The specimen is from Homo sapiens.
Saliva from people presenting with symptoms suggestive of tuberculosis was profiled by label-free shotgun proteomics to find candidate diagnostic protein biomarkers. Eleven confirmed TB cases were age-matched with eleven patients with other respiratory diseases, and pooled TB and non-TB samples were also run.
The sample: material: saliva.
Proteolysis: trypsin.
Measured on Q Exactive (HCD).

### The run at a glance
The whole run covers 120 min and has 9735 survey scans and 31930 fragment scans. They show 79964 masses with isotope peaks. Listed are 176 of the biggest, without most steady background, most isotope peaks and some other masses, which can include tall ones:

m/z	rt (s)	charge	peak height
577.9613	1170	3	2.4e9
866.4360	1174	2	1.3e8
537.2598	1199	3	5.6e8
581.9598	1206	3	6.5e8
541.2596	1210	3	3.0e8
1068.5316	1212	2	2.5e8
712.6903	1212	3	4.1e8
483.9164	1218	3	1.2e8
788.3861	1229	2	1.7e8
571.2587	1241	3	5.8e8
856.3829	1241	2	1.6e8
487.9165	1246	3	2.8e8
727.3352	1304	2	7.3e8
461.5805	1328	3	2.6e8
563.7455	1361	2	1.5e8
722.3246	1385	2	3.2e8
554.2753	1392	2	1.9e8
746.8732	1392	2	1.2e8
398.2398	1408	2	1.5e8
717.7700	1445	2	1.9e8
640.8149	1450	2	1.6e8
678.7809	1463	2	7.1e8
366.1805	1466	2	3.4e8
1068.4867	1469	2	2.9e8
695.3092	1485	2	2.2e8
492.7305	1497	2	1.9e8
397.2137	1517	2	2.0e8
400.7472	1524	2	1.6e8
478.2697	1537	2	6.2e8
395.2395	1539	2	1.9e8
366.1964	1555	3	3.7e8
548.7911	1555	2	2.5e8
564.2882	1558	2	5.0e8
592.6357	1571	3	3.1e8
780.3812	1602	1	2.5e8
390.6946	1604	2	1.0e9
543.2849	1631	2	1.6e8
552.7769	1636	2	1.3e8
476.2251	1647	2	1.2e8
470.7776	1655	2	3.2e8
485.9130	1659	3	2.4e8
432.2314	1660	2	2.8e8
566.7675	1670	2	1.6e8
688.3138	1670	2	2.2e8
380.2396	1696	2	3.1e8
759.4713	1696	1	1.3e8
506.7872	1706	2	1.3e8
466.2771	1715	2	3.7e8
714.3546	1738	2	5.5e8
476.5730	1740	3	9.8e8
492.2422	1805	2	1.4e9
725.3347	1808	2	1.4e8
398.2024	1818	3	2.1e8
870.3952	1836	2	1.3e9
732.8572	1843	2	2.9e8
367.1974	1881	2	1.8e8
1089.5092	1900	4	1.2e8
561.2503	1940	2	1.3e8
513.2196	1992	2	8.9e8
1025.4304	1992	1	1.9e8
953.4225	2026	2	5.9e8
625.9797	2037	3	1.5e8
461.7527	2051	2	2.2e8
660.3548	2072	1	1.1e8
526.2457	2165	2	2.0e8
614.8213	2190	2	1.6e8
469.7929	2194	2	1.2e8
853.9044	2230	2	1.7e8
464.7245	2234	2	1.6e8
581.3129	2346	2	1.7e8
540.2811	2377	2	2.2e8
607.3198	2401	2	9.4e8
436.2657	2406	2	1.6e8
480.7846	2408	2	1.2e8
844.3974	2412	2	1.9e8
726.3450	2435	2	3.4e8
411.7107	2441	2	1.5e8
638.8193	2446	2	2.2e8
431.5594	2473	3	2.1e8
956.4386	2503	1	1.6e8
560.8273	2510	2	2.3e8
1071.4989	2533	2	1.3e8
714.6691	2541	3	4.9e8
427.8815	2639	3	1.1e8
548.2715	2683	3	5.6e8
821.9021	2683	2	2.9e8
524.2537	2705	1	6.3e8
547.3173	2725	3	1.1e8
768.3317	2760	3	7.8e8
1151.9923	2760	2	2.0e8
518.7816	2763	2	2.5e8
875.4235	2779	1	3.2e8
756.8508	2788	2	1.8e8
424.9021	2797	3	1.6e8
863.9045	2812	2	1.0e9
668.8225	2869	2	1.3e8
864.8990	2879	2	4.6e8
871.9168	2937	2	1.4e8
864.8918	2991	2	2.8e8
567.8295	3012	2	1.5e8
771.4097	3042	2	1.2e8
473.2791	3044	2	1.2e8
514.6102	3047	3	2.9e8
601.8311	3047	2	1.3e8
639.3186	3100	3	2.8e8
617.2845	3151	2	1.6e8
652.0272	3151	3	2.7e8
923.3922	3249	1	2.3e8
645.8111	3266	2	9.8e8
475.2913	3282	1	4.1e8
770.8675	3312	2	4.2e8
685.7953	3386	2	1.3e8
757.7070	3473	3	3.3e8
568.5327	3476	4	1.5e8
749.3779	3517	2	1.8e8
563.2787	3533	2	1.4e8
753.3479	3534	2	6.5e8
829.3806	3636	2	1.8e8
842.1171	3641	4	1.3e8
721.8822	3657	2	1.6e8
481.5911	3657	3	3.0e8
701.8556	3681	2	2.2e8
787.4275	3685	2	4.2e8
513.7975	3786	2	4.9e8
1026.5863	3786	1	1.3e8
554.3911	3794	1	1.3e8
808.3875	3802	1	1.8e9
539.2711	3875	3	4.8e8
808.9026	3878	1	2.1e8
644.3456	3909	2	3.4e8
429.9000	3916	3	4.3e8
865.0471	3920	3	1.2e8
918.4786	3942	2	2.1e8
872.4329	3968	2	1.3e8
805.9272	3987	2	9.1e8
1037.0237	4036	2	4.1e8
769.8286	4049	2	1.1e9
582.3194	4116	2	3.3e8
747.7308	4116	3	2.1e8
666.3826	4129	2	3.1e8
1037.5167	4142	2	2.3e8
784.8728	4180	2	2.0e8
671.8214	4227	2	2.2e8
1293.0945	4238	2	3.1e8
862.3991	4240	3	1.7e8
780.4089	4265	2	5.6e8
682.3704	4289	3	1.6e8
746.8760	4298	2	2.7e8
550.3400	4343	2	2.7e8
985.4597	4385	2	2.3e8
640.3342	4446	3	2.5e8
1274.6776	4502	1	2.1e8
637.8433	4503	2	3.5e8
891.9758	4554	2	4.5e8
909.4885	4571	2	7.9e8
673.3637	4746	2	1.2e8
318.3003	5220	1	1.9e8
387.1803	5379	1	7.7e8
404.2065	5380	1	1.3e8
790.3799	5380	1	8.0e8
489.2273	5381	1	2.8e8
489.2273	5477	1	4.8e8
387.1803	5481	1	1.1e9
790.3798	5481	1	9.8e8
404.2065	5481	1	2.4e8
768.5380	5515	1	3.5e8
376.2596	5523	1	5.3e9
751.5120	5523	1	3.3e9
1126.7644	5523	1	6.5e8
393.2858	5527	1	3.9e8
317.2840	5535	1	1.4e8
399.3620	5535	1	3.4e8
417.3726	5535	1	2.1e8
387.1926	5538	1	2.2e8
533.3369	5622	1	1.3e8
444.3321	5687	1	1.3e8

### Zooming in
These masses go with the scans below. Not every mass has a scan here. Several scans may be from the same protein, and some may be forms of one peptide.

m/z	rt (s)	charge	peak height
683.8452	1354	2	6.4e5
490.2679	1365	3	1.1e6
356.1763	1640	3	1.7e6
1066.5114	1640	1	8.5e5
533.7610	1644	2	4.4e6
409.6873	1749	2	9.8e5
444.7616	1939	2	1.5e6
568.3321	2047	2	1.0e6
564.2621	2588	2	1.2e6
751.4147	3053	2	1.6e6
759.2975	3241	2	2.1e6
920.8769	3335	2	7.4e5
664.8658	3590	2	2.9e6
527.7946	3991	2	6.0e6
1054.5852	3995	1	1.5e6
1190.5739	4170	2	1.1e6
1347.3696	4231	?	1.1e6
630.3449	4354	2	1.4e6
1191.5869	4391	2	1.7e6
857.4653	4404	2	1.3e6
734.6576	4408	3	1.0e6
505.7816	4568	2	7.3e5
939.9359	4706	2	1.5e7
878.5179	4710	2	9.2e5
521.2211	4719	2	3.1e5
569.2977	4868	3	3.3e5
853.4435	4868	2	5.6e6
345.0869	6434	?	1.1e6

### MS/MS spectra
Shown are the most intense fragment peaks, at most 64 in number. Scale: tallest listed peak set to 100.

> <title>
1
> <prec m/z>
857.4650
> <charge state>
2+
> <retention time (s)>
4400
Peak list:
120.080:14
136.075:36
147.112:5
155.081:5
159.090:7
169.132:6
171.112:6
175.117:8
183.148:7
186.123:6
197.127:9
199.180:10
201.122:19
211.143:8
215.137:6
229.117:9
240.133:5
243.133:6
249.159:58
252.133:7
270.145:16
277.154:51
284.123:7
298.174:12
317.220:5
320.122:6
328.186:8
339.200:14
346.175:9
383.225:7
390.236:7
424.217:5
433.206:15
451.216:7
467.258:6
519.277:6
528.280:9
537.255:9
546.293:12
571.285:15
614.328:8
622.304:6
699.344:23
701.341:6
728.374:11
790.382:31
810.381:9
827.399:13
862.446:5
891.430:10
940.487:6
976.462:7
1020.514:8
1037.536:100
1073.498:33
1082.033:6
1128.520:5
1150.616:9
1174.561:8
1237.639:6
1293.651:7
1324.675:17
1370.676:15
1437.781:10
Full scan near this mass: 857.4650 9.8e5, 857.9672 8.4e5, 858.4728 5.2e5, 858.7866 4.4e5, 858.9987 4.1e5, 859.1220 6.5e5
Fragment ions:
m/z 147.112: y1
m/z 424.217: y3
m/z 571.285: y4
m/z 699.344: y6
m/z 827.399: y7
m/z 940.487: y8
m/z 1037.536: y9
m/z 519.277: y9++
m/z 1150.616: y10
m/z 1237.639: y11
m/z 1324.675: y12
m/z 1437.781: y13
m/z 277.154: b2
m/z 390.236: b3
m/z 810.381: y7-NH3
m/z 1020.514: y9-NH3
m/z 546.293: b5-H2O
m/z 249.159: a2
m/z 183.148: int. IP-CO
m/z 201.122: int. IS
m/z 211.143: int. IP
m/z 298.174: int. SIP
m/z 339.200: int. PLQ
m/z 467.258: int. PLQGA
m/z 614.328: int. PLQGAF
m/z 120.080: immonium F
m/z 136.075: immonium Y
Best match: YLISSIPLQGAFNYK [almost certain]

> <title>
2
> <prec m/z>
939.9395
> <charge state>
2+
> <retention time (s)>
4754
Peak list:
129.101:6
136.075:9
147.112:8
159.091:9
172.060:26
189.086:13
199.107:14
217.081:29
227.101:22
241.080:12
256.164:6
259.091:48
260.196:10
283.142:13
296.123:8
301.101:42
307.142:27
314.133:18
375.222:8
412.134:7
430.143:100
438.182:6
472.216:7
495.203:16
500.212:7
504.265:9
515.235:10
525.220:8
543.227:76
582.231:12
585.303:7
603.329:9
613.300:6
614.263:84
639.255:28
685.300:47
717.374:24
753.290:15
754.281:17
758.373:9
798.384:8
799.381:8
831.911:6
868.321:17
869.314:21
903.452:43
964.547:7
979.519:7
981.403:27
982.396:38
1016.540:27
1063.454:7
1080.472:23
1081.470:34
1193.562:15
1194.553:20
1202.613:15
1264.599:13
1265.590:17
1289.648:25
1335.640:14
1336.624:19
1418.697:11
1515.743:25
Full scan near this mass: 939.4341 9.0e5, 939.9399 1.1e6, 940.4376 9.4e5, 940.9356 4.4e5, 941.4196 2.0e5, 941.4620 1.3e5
Fragment ions:
m/z 147.112: y1
m/z 260.196: y2
m/z 375.222: y3
m/z 504.265: y4
m/z 603.329: y5
m/z 717.374: y6
m/z 903.452: y7
m/z 1016.540: y8
m/z 1202.613: y9
m/z 1289.648: y10
m/z 1418.697: y11
m/z 1515.743: y12
m/z 758.373: y12++
m/z 831.911: y13++
m/z 217.081: b2
m/z 129.101: y1-H2O
m/z 189.086: a2
m/z 296.123: int. PES-H2O
m/z 314.133: int. PES
m/z 500.212: int. PESW
m/z 159.091: immonium W
Best match: SEFPESWLWNVEDLK [highly likely]

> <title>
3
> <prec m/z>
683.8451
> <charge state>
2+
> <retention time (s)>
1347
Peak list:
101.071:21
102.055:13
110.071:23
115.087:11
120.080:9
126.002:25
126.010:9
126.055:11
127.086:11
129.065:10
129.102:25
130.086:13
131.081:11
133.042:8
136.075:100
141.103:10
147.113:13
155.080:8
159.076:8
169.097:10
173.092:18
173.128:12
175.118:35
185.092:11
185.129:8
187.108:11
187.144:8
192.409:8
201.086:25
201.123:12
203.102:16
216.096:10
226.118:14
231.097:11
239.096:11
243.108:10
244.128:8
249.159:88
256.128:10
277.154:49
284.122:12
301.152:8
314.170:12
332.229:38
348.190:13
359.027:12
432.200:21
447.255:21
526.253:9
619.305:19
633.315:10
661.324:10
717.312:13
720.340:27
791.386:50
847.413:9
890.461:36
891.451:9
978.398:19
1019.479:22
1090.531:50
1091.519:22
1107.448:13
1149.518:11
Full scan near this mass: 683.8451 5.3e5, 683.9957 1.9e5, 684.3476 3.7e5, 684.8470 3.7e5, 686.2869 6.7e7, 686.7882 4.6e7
Fragment ions:
m/z 147.113: y1
m/z 332.229: y2
m/z 447.255: y3
m/z 619.305: y5
m/z 720.340: y6
m/z 791.386: y7
m/z 890.461: y8
m/z 1090.531: y10
m/z 277.154: b2
m/z 348.190: b3
m/z 129.102: y1-H2O
m/z 130.086: y1-NH3
m/z 249.159: a2
m/z 131.081: int. TG-CO
m/z 155.080: int. AT-H2O
m/z 159.076: int. TG
m/z 173.092: int. AT
m/z 185.129: int. LA
m/z 201.086: int. AE
m/z 301.152: int. DK[+57.0215]
m/z 314.170: int. LAE
m/z 102.055: immonium E
m/z 136.075: immonium Y
Best match: YLAEVATGDDK[+57.0215]K [more likely than not]

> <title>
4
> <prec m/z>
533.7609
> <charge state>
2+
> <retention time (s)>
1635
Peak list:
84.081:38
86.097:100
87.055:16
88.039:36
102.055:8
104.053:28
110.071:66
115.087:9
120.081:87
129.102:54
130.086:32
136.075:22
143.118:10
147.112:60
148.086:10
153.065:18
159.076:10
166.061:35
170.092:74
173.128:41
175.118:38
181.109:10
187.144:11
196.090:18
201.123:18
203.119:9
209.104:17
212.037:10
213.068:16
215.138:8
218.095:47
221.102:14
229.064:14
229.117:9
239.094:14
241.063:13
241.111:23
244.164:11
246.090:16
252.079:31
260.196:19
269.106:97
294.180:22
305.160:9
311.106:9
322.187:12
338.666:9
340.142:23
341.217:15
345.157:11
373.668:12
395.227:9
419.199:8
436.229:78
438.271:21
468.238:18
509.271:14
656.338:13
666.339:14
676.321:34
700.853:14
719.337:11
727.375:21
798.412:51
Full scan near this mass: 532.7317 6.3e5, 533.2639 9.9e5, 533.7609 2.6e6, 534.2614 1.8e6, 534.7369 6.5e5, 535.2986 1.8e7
Fragment ions:
m/z 147.112: y1
m/z 294.180: y2
m/z 395.227: y3
m/z 509.271: y5
m/z 656.338: y6
m/z 727.375: y7
m/z 798.412: y8
m/z 468.238: y9++
m/z 269.106: b2
m/z 340.142: b3
m/z 129.102: y1-H2O
m/z 130.086: y1-NH3
m/z 241.111: a2
m/z 84.081: immonium K-NH3
m/z 104.053: immonium M
m/z 110.071: immonium H
m/z 120.081: immonium F
Best match: MHAAFGGTFK [almost certain]

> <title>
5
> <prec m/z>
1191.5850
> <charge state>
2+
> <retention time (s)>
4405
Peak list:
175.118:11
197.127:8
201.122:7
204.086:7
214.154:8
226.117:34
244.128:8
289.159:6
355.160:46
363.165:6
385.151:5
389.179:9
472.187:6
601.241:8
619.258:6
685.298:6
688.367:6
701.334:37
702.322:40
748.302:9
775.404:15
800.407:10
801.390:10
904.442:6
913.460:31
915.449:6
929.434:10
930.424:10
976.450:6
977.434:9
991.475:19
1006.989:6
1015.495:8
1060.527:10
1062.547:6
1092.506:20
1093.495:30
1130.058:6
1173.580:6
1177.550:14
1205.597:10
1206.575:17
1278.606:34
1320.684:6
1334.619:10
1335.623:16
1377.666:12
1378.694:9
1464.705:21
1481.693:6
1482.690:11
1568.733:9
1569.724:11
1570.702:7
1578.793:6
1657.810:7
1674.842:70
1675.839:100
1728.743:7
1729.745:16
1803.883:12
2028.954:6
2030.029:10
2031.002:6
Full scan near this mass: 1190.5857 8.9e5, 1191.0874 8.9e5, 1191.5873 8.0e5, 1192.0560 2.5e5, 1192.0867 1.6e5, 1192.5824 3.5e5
Fragment ions: nothing assigned
Best match: not identified

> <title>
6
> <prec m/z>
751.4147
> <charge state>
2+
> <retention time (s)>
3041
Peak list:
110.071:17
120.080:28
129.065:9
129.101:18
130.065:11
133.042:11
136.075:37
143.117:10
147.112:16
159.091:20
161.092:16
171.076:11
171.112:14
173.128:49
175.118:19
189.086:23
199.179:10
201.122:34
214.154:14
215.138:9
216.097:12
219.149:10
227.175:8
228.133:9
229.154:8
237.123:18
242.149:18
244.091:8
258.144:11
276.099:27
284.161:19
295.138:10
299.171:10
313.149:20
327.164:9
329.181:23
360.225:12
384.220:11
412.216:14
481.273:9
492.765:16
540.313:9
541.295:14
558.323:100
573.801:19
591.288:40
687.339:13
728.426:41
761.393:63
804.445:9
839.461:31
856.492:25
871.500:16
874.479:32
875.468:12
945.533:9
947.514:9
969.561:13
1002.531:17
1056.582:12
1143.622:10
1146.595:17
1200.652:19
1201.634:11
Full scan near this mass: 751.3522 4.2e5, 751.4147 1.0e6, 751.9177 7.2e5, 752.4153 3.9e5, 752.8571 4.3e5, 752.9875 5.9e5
Fragment ions:
m/z 147.112: y1
m/z 360.225: y3
m/z 558.323: y5
m/z 728.426: y7
m/z 856.492: y8
m/z 969.561: y9
m/z 1143.622: y11
m/z 1200.652: y12
m/z 189.086: b2
m/z 129.101: y1-H2O
m/z 229.154: y2-NH3
m/z 540.313: y5-H2O
m/z 541.295: y5-NH3
m/z 839.461: y8-NH3
m/z 171.076: b2-H2O
m/z 284.161: b3-H2O
m/z 161.092: a2
m/z 258.144: int. SLG
m/z 295.138: int. PTN-H2O
m/z 299.171: int. IQG
m/z 313.149: int. PTN
m/z 329.181: int. SIQ
m/z 412.216: int. PTNV
Best match: TSLGSSIQGLPTNVK [almost certain]

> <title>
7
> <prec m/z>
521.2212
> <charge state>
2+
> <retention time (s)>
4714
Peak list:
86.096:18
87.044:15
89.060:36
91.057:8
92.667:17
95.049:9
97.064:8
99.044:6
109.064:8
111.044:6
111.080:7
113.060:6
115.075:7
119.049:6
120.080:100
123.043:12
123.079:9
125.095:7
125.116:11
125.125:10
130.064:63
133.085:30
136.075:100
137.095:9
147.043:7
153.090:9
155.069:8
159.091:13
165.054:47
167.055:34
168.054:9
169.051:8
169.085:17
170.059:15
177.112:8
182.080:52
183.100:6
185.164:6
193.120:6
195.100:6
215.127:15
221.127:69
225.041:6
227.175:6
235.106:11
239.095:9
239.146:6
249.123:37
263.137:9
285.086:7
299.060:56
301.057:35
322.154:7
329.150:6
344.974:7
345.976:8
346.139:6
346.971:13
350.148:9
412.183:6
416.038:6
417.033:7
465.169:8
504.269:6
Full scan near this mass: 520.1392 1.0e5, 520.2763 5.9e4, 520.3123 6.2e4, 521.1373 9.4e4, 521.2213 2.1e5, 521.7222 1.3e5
Fragment ions: nothing assigned
Best match: unidentified

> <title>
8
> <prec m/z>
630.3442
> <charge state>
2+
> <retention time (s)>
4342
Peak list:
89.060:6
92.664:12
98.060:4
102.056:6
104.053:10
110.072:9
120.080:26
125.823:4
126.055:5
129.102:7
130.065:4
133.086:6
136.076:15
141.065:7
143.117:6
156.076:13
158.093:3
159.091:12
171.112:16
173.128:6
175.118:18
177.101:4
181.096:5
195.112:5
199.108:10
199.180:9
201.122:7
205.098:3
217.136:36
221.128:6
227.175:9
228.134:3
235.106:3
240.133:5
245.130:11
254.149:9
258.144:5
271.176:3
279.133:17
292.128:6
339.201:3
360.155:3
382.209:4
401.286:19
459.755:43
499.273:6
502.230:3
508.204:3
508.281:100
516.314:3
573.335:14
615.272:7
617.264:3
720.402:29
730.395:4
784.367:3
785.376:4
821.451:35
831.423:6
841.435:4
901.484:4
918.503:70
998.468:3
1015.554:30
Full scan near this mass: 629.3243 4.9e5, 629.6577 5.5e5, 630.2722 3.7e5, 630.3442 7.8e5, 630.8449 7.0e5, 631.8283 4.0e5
Fragment ions:
m/z 175.118: y1
m/z 401.286: y3
m/z 516.314: y4
m/z 573.335: y5
m/z 720.402: y6
m/z 821.451: y7
m/z 918.503: y8
m/z 459.755: y8++
m/z 1015.554: y9
m/z 508.281: y9++
m/z 245.130: b2
m/z 158.093: y1-NH3
m/z 271.176: y2-NH3
m/z 901.484: y8-NH3
m/z 499.273: y9-H2O++
m/z 217.136: a2
m/z 171.112: int. PT-CO
m/z 177.101: int. FG-CO
m/z 181.096: int. PT-H2O
m/z 195.112: int. PP
m/z 199.108: int. PT
m/z 199.180: int. LL-CO
m/z 205.098: int. FG
m/z 227.175: int. LL
m/z 615.272: int. PPTFGD
m/z 104.053: immonium M
m/z 120.080: immonium F
Best match: MLPPTFGDLLR [almost certain]

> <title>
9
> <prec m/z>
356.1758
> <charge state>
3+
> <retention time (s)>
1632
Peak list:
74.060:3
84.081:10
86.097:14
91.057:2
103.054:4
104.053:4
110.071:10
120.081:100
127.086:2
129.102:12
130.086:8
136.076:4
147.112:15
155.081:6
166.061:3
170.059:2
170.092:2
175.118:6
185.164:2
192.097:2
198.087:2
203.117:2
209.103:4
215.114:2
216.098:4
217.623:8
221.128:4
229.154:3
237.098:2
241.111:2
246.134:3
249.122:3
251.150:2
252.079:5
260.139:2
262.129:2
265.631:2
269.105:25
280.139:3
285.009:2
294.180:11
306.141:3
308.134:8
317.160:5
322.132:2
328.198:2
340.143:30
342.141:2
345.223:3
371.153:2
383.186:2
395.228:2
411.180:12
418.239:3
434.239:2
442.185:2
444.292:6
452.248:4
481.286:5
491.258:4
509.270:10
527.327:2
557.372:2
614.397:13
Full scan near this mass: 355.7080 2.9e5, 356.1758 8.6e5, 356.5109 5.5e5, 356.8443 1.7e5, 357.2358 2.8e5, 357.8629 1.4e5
The same neutral mass as scan 4, at another charge and at about the same time. Shared peaks include that scan's b2, b3, y1, y2, y3 and y5.
Fragment ions:
m/z 147.112: y1
m/z 74.060: y1++
m/z 294.180: y2
m/z 395.228: y3
m/z 452.248: y4
m/z 509.270: y5
m/z 269.105: b2
m/z 340.143: b3
m/z 411.180: b4
m/z 308.134: b6++
m/z 129.102: y1-H2O
m/z 130.086: y1-NH3
m/z 434.239: y4-H2O
m/z 217.623: y4-H2O++
m/z 491.258: y5-H2O
m/z 246.134: y5-H2O++
m/z 322.132: b3-H2O
m/z 241.111: a2
m/z 383.186: a4
m/z 198.087: int. GGT-H2O
m/z 209.103: int. HA
m/z 216.098: int. GGT
m/z 221.128: int. TF-CO
m/z 249.122: int. TF
m/z 280.139: int. HAA
m/z 306.141: int. GTF
m/z 84.081: immonium K-NH3
m/z 104.053: immonium M
m/z 110.071: immonium H
m/z 120.081: immonium F
Best match: MHAAFGGTFK [almost certain]

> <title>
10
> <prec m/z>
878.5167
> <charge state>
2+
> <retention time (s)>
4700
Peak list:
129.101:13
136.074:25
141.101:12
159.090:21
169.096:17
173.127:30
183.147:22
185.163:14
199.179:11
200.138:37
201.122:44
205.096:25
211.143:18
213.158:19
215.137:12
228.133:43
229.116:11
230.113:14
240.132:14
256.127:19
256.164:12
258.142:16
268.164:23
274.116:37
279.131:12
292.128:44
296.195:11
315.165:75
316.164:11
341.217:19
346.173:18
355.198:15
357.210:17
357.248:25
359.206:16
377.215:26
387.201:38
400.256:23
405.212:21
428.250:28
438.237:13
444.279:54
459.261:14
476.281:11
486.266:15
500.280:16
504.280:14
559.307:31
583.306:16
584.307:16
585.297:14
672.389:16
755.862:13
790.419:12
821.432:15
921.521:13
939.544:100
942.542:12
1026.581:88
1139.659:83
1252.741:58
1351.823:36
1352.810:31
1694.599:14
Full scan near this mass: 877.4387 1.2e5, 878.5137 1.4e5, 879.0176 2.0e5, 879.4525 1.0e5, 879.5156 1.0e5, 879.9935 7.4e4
Fragment ions:
m/z 357.248: y3
m/z 444.279: y4
m/z 559.307: y5
m/z 672.389: y6
m/z 939.544: y9
m/z 1026.581: y10
m/z 1139.659: y11
m/z 1252.741: y12
m/z 1351.823: y13
m/z 205.096: b2
m/z 292.128: b3
m/z 405.212: b4
m/z 504.280: b5
m/z 129.101: y1-H2O
m/z 274.116: b3-H2O
m/z 387.201: b4-H2O
m/z 486.266: b5-H2O
m/z 377.215: a4
m/z 476.281: a5
m/z 141.101: int. PA-CO
m/z 169.096: int. PA
m/z 173.127: int. SI-CO
m/z 183.147: int. PL-CO
m/z 185.163: int. IV-CO
m/z 201.122: int. SI
m/z 211.143: int. PL
m/z 213.158: int. IV
m/z 229.116: int. ID
m/z 240.132: int. GSI-H2O
m/z 256.127: int. SPA
m/z 258.142: int. GSI
m/z 268.164: int. PAV
m/z 355.198: int. SPAV
m/z 357.210: int. GSIV
m/z 583.306: int. PAVIDS
Best match: FGSIVLLSPAVIDSPLK [almost certain]

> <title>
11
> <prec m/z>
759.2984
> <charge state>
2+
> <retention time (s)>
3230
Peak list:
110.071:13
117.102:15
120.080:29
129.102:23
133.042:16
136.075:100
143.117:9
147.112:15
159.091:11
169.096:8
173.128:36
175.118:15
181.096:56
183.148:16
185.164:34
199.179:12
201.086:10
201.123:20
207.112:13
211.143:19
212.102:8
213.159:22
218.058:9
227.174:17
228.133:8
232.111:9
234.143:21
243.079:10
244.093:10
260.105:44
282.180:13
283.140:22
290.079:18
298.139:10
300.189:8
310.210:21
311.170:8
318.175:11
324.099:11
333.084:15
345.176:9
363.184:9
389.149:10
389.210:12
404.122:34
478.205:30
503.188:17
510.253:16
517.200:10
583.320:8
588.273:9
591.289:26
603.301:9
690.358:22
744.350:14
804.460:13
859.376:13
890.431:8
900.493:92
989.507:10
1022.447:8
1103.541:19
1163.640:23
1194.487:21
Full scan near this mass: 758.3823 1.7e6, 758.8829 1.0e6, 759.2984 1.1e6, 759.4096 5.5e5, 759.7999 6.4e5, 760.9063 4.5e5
Fragment ions:
m/z 147.112: y1
m/z 234.143: y2
m/z 363.184: y3
m/z 510.253: y4
m/z 744.350: y6
m/z 859.376: y7
m/z 1022.447: y8
m/z 1194.487: y10
m/z 324.099: b2
m/z 129.102: y1-H2O
m/z 345.176: y3-H2O
m/z 333.084: int. C[+57.0215]GD
m/z 120.080: immonium F
m/z 133.042: immonium C(cam)
m/z 136.075: immonium Y
Best match: YC[+57.0215]GDYDSFFESK [almost certain]

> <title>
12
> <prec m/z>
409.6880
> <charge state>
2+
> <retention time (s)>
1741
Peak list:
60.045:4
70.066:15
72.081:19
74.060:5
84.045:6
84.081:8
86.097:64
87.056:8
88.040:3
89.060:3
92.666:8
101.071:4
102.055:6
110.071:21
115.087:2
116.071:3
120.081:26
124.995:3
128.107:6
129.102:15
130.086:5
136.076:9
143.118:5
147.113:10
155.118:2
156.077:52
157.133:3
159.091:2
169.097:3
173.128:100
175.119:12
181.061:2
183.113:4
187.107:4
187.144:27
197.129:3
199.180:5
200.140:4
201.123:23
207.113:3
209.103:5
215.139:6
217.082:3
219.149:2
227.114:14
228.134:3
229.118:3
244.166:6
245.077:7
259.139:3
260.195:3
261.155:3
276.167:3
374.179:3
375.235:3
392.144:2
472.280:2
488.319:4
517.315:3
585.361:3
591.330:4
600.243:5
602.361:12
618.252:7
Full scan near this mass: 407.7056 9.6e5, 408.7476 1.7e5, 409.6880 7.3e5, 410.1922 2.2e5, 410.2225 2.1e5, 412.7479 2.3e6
Fragment ions:
m/z 156.077: y1
m/z 227.114: y2
m/z 374.179: y3
m/z 618.252: y5
m/z 201.123: b2
m/z 209.103: y2-H2O
m/z 600.243: y5-H2O
m/z 183.113: b2-H2O
m/z 60.045: a1
m/z 173.128: a2
m/z 217.082: int. ED-CO
m/z 245.077: int. ED
m/z 392.144: int. EDF
m/z 84.045: immonium E-H2O
m/z 86.097: immonium L/I
m/z 88.040: immonium D
m/z 102.055: immonium E
m/z 110.071: immonium H
m/z 120.081: immonium F
Best match: SIEDFAH [highly likely]

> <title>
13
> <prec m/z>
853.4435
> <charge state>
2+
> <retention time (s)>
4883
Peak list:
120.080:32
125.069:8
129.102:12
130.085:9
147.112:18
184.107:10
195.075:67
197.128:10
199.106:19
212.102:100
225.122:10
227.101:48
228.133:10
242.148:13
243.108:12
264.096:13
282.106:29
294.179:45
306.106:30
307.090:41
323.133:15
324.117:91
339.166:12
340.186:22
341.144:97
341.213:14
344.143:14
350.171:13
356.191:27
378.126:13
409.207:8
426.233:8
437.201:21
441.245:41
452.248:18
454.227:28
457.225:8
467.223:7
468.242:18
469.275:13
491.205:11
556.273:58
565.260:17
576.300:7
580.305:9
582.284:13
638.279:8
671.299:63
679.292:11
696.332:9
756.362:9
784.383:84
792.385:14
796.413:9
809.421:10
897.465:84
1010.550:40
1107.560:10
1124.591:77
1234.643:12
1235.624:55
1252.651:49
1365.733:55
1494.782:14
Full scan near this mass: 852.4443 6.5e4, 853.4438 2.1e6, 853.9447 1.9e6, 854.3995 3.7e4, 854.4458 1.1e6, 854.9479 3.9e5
Fragment ions:
m/z 147.112: y1
m/z 294.179: y2
m/z 441.245: y3
m/z 556.273: y4
m/z 671.299: y5
m/z 784.383: y6
m/z 897.465: y7
m/z 1010.550: y8
m/z 1124.591: y9
m/z 1252.651: y10
m/z 1365.733: y11
m/z 1494.782: y12
m/z 796.413: y13++
m/z 212.102: b2
m/z 341.144: b3
m/z 454.227: b4
m/z 582.284: b5
m/z 696.332: b6
m/z 129.102: y1-H2O
m/z 130.085: y1-NH3
m/z 1107.560: y9-NH3
m/z 1234.643: y10-H2O
m/z 1235.624: y10-NH3
m/z 195.075: b2-NH3
m/z 323.133: b3-H2O
m/z 324.117: b3-NH3
m/z 437.201: b4-NH3
m/z 565.260: b5-NH3
m/z 792.385: b7-NH3
m/z 184.107: a2
m/z 426.233: a4
m/z 199.106: int. PE-CO
m/z 227.101: int. PE
m/z 228.133: int. NL
m/z 242.148: int. LQ
m/z 243.108: int. QN
m/z 340.186: int. PEL
m/z 341.213: int. NLL
m/z 344.143: int. LDD
m/z 356.191: int. LQN
m/z 378.126: int. DDF
m/z 457.225: int. LLDD
m/z 468.242: int. PELQ
m/z 469.275: int. LQNL
m/z 120.080: immonium F
Best match: NPELQNLLLDDFFK [almost certain]

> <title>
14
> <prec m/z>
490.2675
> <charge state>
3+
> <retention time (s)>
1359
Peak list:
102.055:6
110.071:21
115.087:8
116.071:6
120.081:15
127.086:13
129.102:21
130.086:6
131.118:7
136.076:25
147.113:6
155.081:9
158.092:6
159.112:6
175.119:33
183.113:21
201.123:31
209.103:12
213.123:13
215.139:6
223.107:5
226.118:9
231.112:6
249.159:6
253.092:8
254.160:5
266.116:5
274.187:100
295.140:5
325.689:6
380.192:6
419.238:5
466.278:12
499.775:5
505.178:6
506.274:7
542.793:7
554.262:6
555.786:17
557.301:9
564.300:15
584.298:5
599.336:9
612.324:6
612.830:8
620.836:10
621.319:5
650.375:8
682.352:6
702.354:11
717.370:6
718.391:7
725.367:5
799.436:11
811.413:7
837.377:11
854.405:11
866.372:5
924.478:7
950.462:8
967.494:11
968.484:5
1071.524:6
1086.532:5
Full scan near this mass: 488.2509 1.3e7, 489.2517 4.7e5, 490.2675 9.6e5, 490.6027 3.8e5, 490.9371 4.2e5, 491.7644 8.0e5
Fragment ions:
m/z 175.119: y1
m/z 274.187: y2
m/z 557.301: y5
m/z 499.775: y8++
m/z 564.300: y9++
m/z 620.836: y10++
m/z 158.092: y1-NH3
m/z 555.786: y9-NH3++
m/z 612.324: y10-NH3++
m/z 102.055: a1
m/z 201.123: a2
m/z 612.830: y10-NH3++ 13C
Best match: EVIEK[+43.0058]NRPADVR [highly likely]

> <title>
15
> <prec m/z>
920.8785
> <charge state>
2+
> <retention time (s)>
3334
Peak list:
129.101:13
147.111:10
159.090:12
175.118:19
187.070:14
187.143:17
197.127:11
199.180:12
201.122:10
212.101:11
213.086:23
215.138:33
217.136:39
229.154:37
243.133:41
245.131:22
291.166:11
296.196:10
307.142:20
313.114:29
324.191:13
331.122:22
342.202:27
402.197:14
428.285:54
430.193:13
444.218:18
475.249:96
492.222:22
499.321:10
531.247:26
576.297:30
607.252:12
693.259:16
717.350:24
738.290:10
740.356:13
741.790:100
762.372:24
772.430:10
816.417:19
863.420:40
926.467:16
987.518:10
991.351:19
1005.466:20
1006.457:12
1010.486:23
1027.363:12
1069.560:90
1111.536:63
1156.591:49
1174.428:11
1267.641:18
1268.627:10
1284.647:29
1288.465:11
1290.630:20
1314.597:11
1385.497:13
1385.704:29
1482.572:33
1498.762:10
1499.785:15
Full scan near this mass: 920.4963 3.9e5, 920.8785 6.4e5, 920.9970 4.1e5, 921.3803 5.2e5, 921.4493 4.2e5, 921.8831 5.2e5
Fragment ions:
m/z 147.111: y1
m/z 307.142: y2
m/z 492.222: y4
m/z 607.252: y5
m/z 738.290: y6
m/z 1027.363: y8
m/z 1174.428: y9
m/z 1288.465: y10
m/z 693.259: y11++
m/z 1482.572: y12
m/z 741.790: y12++
m/z 245.131: b2
m/z 129.101: y1-H2O
m/z 217.136: a2
Best match: MLNPPNFC[+57.0215]EMDGQC[+57.0215]K [almost certain]

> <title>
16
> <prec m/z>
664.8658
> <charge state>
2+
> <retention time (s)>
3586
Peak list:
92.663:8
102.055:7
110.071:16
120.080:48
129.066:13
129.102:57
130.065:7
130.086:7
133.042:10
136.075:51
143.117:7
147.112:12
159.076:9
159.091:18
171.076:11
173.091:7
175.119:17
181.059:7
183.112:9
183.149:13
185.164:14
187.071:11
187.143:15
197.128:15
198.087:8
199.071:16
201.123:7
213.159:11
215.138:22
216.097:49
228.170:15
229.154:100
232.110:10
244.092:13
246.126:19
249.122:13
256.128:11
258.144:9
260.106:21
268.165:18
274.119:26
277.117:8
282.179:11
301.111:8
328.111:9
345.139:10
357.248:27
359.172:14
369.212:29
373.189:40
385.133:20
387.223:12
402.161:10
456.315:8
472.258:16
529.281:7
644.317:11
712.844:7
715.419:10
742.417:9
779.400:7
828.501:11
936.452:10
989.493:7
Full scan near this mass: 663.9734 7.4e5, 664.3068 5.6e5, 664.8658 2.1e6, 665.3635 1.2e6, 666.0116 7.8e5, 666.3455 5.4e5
Fragment ions:
m/z 229.154: y2
m/z 357.248: y3
m/z 456.315: y4
m/z 715.419: y6
m/z 828.501: y7
m/z 216.097: b2
m/z 345.139: b3
m/z 402.161: b4
m/z 198.087: b2-H2O
m/z 199.071: b2-NH3
m/z 328.111: b3-NH3
m/z 385.133: b4-NH3
m/z 301.111: int. NEG
m/z 359.172: int. C[+57.0215]VV
m/z 373.189: int. VLC[+57.0215]
m/z 472.258: int. VLC[+57.0215]V
m/z 102.055: immonium E
m/z 133.042: immonium C(cam)
Best match: TNEGVLC[+57.0215]VVKPL [almost certain]

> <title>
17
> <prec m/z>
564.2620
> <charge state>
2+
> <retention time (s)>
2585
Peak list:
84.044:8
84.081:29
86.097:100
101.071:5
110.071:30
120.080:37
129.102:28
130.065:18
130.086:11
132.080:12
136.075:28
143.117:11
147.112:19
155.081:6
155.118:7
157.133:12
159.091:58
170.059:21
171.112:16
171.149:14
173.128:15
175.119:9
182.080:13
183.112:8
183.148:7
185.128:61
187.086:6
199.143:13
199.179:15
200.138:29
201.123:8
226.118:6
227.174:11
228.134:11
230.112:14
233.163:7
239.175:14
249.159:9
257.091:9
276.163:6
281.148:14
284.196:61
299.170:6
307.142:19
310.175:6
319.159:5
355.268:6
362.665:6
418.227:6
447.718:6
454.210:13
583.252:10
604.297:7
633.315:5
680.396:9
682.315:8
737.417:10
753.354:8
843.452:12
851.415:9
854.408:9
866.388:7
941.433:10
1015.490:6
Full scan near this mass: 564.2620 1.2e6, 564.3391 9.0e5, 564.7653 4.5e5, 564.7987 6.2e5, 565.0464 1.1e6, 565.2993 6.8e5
Fragment ions:
m/z 147.112: y1
m/z 307.142: y2
m/z 454.210: y3
m/z 583.252: y4
m/z 682.315: y5
m/z 753.354: y6
m/z 854.408: y7
m/z 941.433: y8
m/z 129.102: y1-H2O
m/z 130.086: y1-NH3
m/z 84.044: immonium E-H2O
m/z 84.081: immonium K-NH3
m/z 120.080: immonium F
m/z 159.091: immonium W
Best match: WSTAVEFC[+57.0215]K [almost certain]

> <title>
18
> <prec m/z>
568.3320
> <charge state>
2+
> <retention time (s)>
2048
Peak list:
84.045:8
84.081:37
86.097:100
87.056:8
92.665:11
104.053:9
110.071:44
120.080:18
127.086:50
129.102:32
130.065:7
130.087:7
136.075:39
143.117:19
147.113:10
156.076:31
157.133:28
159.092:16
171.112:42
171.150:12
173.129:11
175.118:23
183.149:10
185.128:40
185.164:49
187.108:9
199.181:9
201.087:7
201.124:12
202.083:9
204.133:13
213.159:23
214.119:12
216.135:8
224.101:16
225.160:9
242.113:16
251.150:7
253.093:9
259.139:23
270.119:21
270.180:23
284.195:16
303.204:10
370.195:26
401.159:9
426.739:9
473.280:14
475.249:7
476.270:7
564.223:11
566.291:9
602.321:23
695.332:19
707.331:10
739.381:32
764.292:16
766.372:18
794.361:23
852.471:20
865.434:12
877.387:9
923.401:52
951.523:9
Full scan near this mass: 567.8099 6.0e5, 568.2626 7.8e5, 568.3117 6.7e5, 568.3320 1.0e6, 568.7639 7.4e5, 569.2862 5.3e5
Fragment ions:
m/z 175.118: y1
m/z 473.280: y5
m/z 602.321: y6
m/z 739.381: y7
m/z 370.195: y7++
m/z 852.471: y8
m/z 426.739: y8++
m/z 951.523: y9
m/z 476.270: y9++
m/z 185.128: b2
m/z 284.195: b3
m/z 157.133: a2
m/z 84.045: immonium E-H2O
m/z 86.097: immonium L/I
m/z 110.071: immonium H
Best match: ALVLHELGAGR [almost certain]

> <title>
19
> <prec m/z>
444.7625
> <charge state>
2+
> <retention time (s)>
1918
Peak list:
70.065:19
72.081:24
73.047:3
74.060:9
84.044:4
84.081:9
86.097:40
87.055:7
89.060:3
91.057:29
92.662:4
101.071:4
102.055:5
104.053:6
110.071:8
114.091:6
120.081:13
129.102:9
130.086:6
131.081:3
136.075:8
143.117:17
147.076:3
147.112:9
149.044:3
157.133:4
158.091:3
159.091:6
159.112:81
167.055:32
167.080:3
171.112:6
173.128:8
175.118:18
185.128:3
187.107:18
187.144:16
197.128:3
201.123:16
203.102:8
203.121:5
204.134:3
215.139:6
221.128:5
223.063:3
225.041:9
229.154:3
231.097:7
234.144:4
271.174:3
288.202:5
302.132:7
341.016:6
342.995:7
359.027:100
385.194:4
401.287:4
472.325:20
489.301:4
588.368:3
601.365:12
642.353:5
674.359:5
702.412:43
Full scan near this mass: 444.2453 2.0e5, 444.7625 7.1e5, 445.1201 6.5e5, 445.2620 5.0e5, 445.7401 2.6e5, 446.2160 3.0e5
Fragment ions:
m/z 175.118: y1
m/z 288.202: y2
m/z 401.287: y3
m/z 472.325: y4
m/z 601.365: y5
m/z 702.412: y6
m/z 187.107: b2
m/z 158.091: y1-NH3
m/z 271.174: y2-NH3
m/z 159.112: a2
m/z 302.132: int. TEA
m/z 72.081: immonium V
m/z 74.060: immonium T
m/z 84.044: immonium E-H2O
m/z 86.097: immonium L/I
m/z 102.055: immonium E
Best match: SVTEALIR [almost certain]

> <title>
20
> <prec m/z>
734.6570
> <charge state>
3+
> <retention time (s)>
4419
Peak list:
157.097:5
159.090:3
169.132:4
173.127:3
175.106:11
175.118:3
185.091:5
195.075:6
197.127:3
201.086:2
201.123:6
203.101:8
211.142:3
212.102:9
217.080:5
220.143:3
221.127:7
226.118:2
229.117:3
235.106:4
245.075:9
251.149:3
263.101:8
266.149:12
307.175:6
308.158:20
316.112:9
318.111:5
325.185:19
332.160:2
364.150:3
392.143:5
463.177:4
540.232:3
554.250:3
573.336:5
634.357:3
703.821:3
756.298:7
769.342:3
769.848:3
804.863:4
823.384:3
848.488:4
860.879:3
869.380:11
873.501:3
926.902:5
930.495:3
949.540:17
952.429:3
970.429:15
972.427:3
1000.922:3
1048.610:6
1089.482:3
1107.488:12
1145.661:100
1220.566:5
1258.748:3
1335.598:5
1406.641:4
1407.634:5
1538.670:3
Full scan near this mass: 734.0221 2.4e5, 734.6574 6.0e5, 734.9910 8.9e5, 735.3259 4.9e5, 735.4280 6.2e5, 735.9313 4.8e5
Fragment ions:
m/z 540.232: y4
m/z 756.298: y6
m/z 869.380: y7
m/z 970.429: y8
m/z 1107.488: y9
m/z 554.250: y9++
m/z 1220.566: y10
m/z 1335.598: y11
m/z 1406.641: y12
m/z 703.821: y12++
m/z 769.342: y13++
m/z 804.863: y14++
m/z 926.902: y16++
m/z 203.101: b2
m/z 952.429: y8-H2O
m/z 1089.482: y9-H2O
m/z 860.879: y15-NH3++
m/z 185.091: b2-H2O
m/z 332.160: b3-H2O
m/z 175.106: a2
m/z 316.112: int. DEA
m/z 318.111: int. MAD
m/z 364.150: int. TFD
m/z 392.143: int. FDE
m/z 463.177: int. FDEA
m/z 769.848: y13++ 13C
m/z 1407.634: y12 13C
Best match: TTFDEAMADLHTLSEDS[+27.9949]YK [more likely than not] or TTFDEAMADLHTLS[+27.9949]EDSYK [less likely]
These differ only in where the modification sits.

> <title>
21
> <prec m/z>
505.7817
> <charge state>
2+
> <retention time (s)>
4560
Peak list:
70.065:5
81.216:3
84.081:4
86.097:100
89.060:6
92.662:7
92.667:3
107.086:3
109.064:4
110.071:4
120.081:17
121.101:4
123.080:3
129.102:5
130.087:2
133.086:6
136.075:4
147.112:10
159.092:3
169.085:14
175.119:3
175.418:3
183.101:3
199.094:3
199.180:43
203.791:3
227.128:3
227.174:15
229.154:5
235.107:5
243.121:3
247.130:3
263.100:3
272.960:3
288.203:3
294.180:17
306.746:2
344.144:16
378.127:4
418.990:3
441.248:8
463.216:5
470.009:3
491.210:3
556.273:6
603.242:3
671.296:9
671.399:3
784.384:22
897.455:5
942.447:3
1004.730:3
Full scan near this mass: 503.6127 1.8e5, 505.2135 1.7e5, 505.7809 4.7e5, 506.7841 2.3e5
Relative to scan 13, the neutral mass is about 695.32 Da lighter. Shared peaks include that scan's y1, y2, y3, y4, y5 and y6.
Fragment ions:
m/z 147.112: y1
m/z 294.180: y2
m/z 441.248: y3
m/z 556.273: y4
m/z 671.296: y5
m/z 784.384: y6
m/z 227.174: b2
m/z 129.102: y1-H2O
m/z 130.087: y1-NH3
m/z 199.180: a2
m/z 235.107: int. DF-CO
m/z 263.100: int. DF
m/z 344.144: int. LDD
m/z 378.127: int. DDF
m/z 491.210: int. LDDF
m/z 84.081: immonium K-NH3
m/z 86.097: immonium L/I
m/z 120.081: immonium F
Best match: LLLDDFFK [almost certain]

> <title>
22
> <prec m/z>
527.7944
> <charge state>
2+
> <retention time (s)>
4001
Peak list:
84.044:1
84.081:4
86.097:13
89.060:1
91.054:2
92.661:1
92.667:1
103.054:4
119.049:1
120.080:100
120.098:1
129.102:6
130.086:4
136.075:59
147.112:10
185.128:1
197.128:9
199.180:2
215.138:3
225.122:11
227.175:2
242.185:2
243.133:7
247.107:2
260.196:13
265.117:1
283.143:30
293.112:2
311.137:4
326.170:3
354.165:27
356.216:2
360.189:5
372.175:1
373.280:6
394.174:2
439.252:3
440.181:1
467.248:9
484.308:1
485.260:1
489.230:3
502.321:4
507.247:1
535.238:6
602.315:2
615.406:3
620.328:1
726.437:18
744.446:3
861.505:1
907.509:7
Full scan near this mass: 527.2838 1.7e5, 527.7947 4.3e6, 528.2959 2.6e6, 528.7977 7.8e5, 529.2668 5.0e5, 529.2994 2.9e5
Fragment ions:
m/z 147.112: y1
m/z 260.196: y2
m/z 373.280: y3
m/z 502.321: y4
m/z 615.406: y5
m/z 744.446: y6
m/z 907.509: y7
m/z 311.137: b2
m/z 440.181: b3
m/z 129.102: y1-H2O
m/z 130.086: y1-NH3
m/z 242.185: y2-H2O
m/z 484.308: y4-H2O
m/z 726.437: y6-H2O
m/z 283.143: a2
m/z 199.180: int. IL-CO
m/z 215.138: int. T[+27.9949]I-CO
m/z 225.122: int. T[+27.9949]I-H2O
m/z 227.175: int. IL
m/z 243.133: int. T[+27.9949]I
m/z 265.117: int. YT[+27.9949]-CO
m/z 293.112: int. YT[+27.9949]
m/z 354.165: int. T[+27.9949]IE-H2O
m/z 356.216: int. IEI
m/z 372.175: int. T[+27.9949]IE
m/z 485.260: int. T[+27.9949]IEI
m/z 535.238: int. YT[+27.9949]IE
m/z 84.044: immonium E-H2O
m/z 84.081: immonium K-NH3
m/z 86.097: immonium L/I
m/z 120.080: immonium F
m/z 136.075: immonium Y
Best match: FYT[+27.9949]IEILK [highly likely]

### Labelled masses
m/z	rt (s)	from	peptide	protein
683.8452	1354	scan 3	YLAEVATGDDK[+57.0215]K (uncertain)	SFN, if the peptide is right
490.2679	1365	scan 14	EVIEK[+43.0058]NRPADVR	PLTP
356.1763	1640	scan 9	MHAAFGGTFK	PLTP
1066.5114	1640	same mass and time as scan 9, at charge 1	MHAAFGGTFK	PLTP
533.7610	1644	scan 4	MHAAFGGTFK	PLTP
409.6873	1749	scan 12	SIEDFAH	IDH1
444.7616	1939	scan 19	SVTEALIR	GLUL
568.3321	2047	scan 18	ALVLHELGAGR	TYMP
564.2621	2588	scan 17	WSTAVEFC[+57.0215]K	CD55
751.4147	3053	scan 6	TSLGSSIQGLPTNVK	PLIN3
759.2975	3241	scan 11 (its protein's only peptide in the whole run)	YC[+57.0215]GDYDSFFESK	SH3BGRL2 (rests on one peptide)
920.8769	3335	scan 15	MLNPPNFC[+57.0215]EMDGQC[+57.0215]K	SLPI
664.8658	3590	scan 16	TNEGVLC[+57.0215]VVKPL	DSC2 (or a close relative)
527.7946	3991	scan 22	FYT[+27.9949]IEILK	PIP
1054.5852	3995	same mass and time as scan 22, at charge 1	FYT[+27.9949]IEILK	PIP
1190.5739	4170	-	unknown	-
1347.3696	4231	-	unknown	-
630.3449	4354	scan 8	MLPPTFGDLLR	CES2
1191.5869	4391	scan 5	unknown	-
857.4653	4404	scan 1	YLISSIPLQGAFNYK	PIP
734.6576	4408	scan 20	TTFDEAMADLHTLSEDS[+27.9949]YK (site uncertain)	SFN
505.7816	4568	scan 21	LLLDDFFK	PGD
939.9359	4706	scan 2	SEFPESWLWNVEDLK	C3
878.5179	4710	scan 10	FGSIVLLSPAVIDSPLK	PLTP
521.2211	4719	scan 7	unknown	-
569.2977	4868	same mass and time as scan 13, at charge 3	NPELQNLLLDDFFK	PGD
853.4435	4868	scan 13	NPELQNLLLDDFFK	PGD
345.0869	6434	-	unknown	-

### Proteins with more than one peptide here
- Scans 1 and 22: 2 peptides of Prolactin-inducible protein (PIP, P12273). These scans cover residues 71-85 and 137-144 of its 146 residues.
- Scans 4, 9, 10 and 14: 3 peptides of Phospholipid transfer protein (PLTP, P55058). These scans cover residues 153-162, 308-324 and 470-481 of its 493 residues.
- Scans 13 and 21: 2 peptides of 6-phosphogluconate dehydrogenase, decarboxylating (PGD, P52209). These scans cover residues 383-396 of its 483 residues.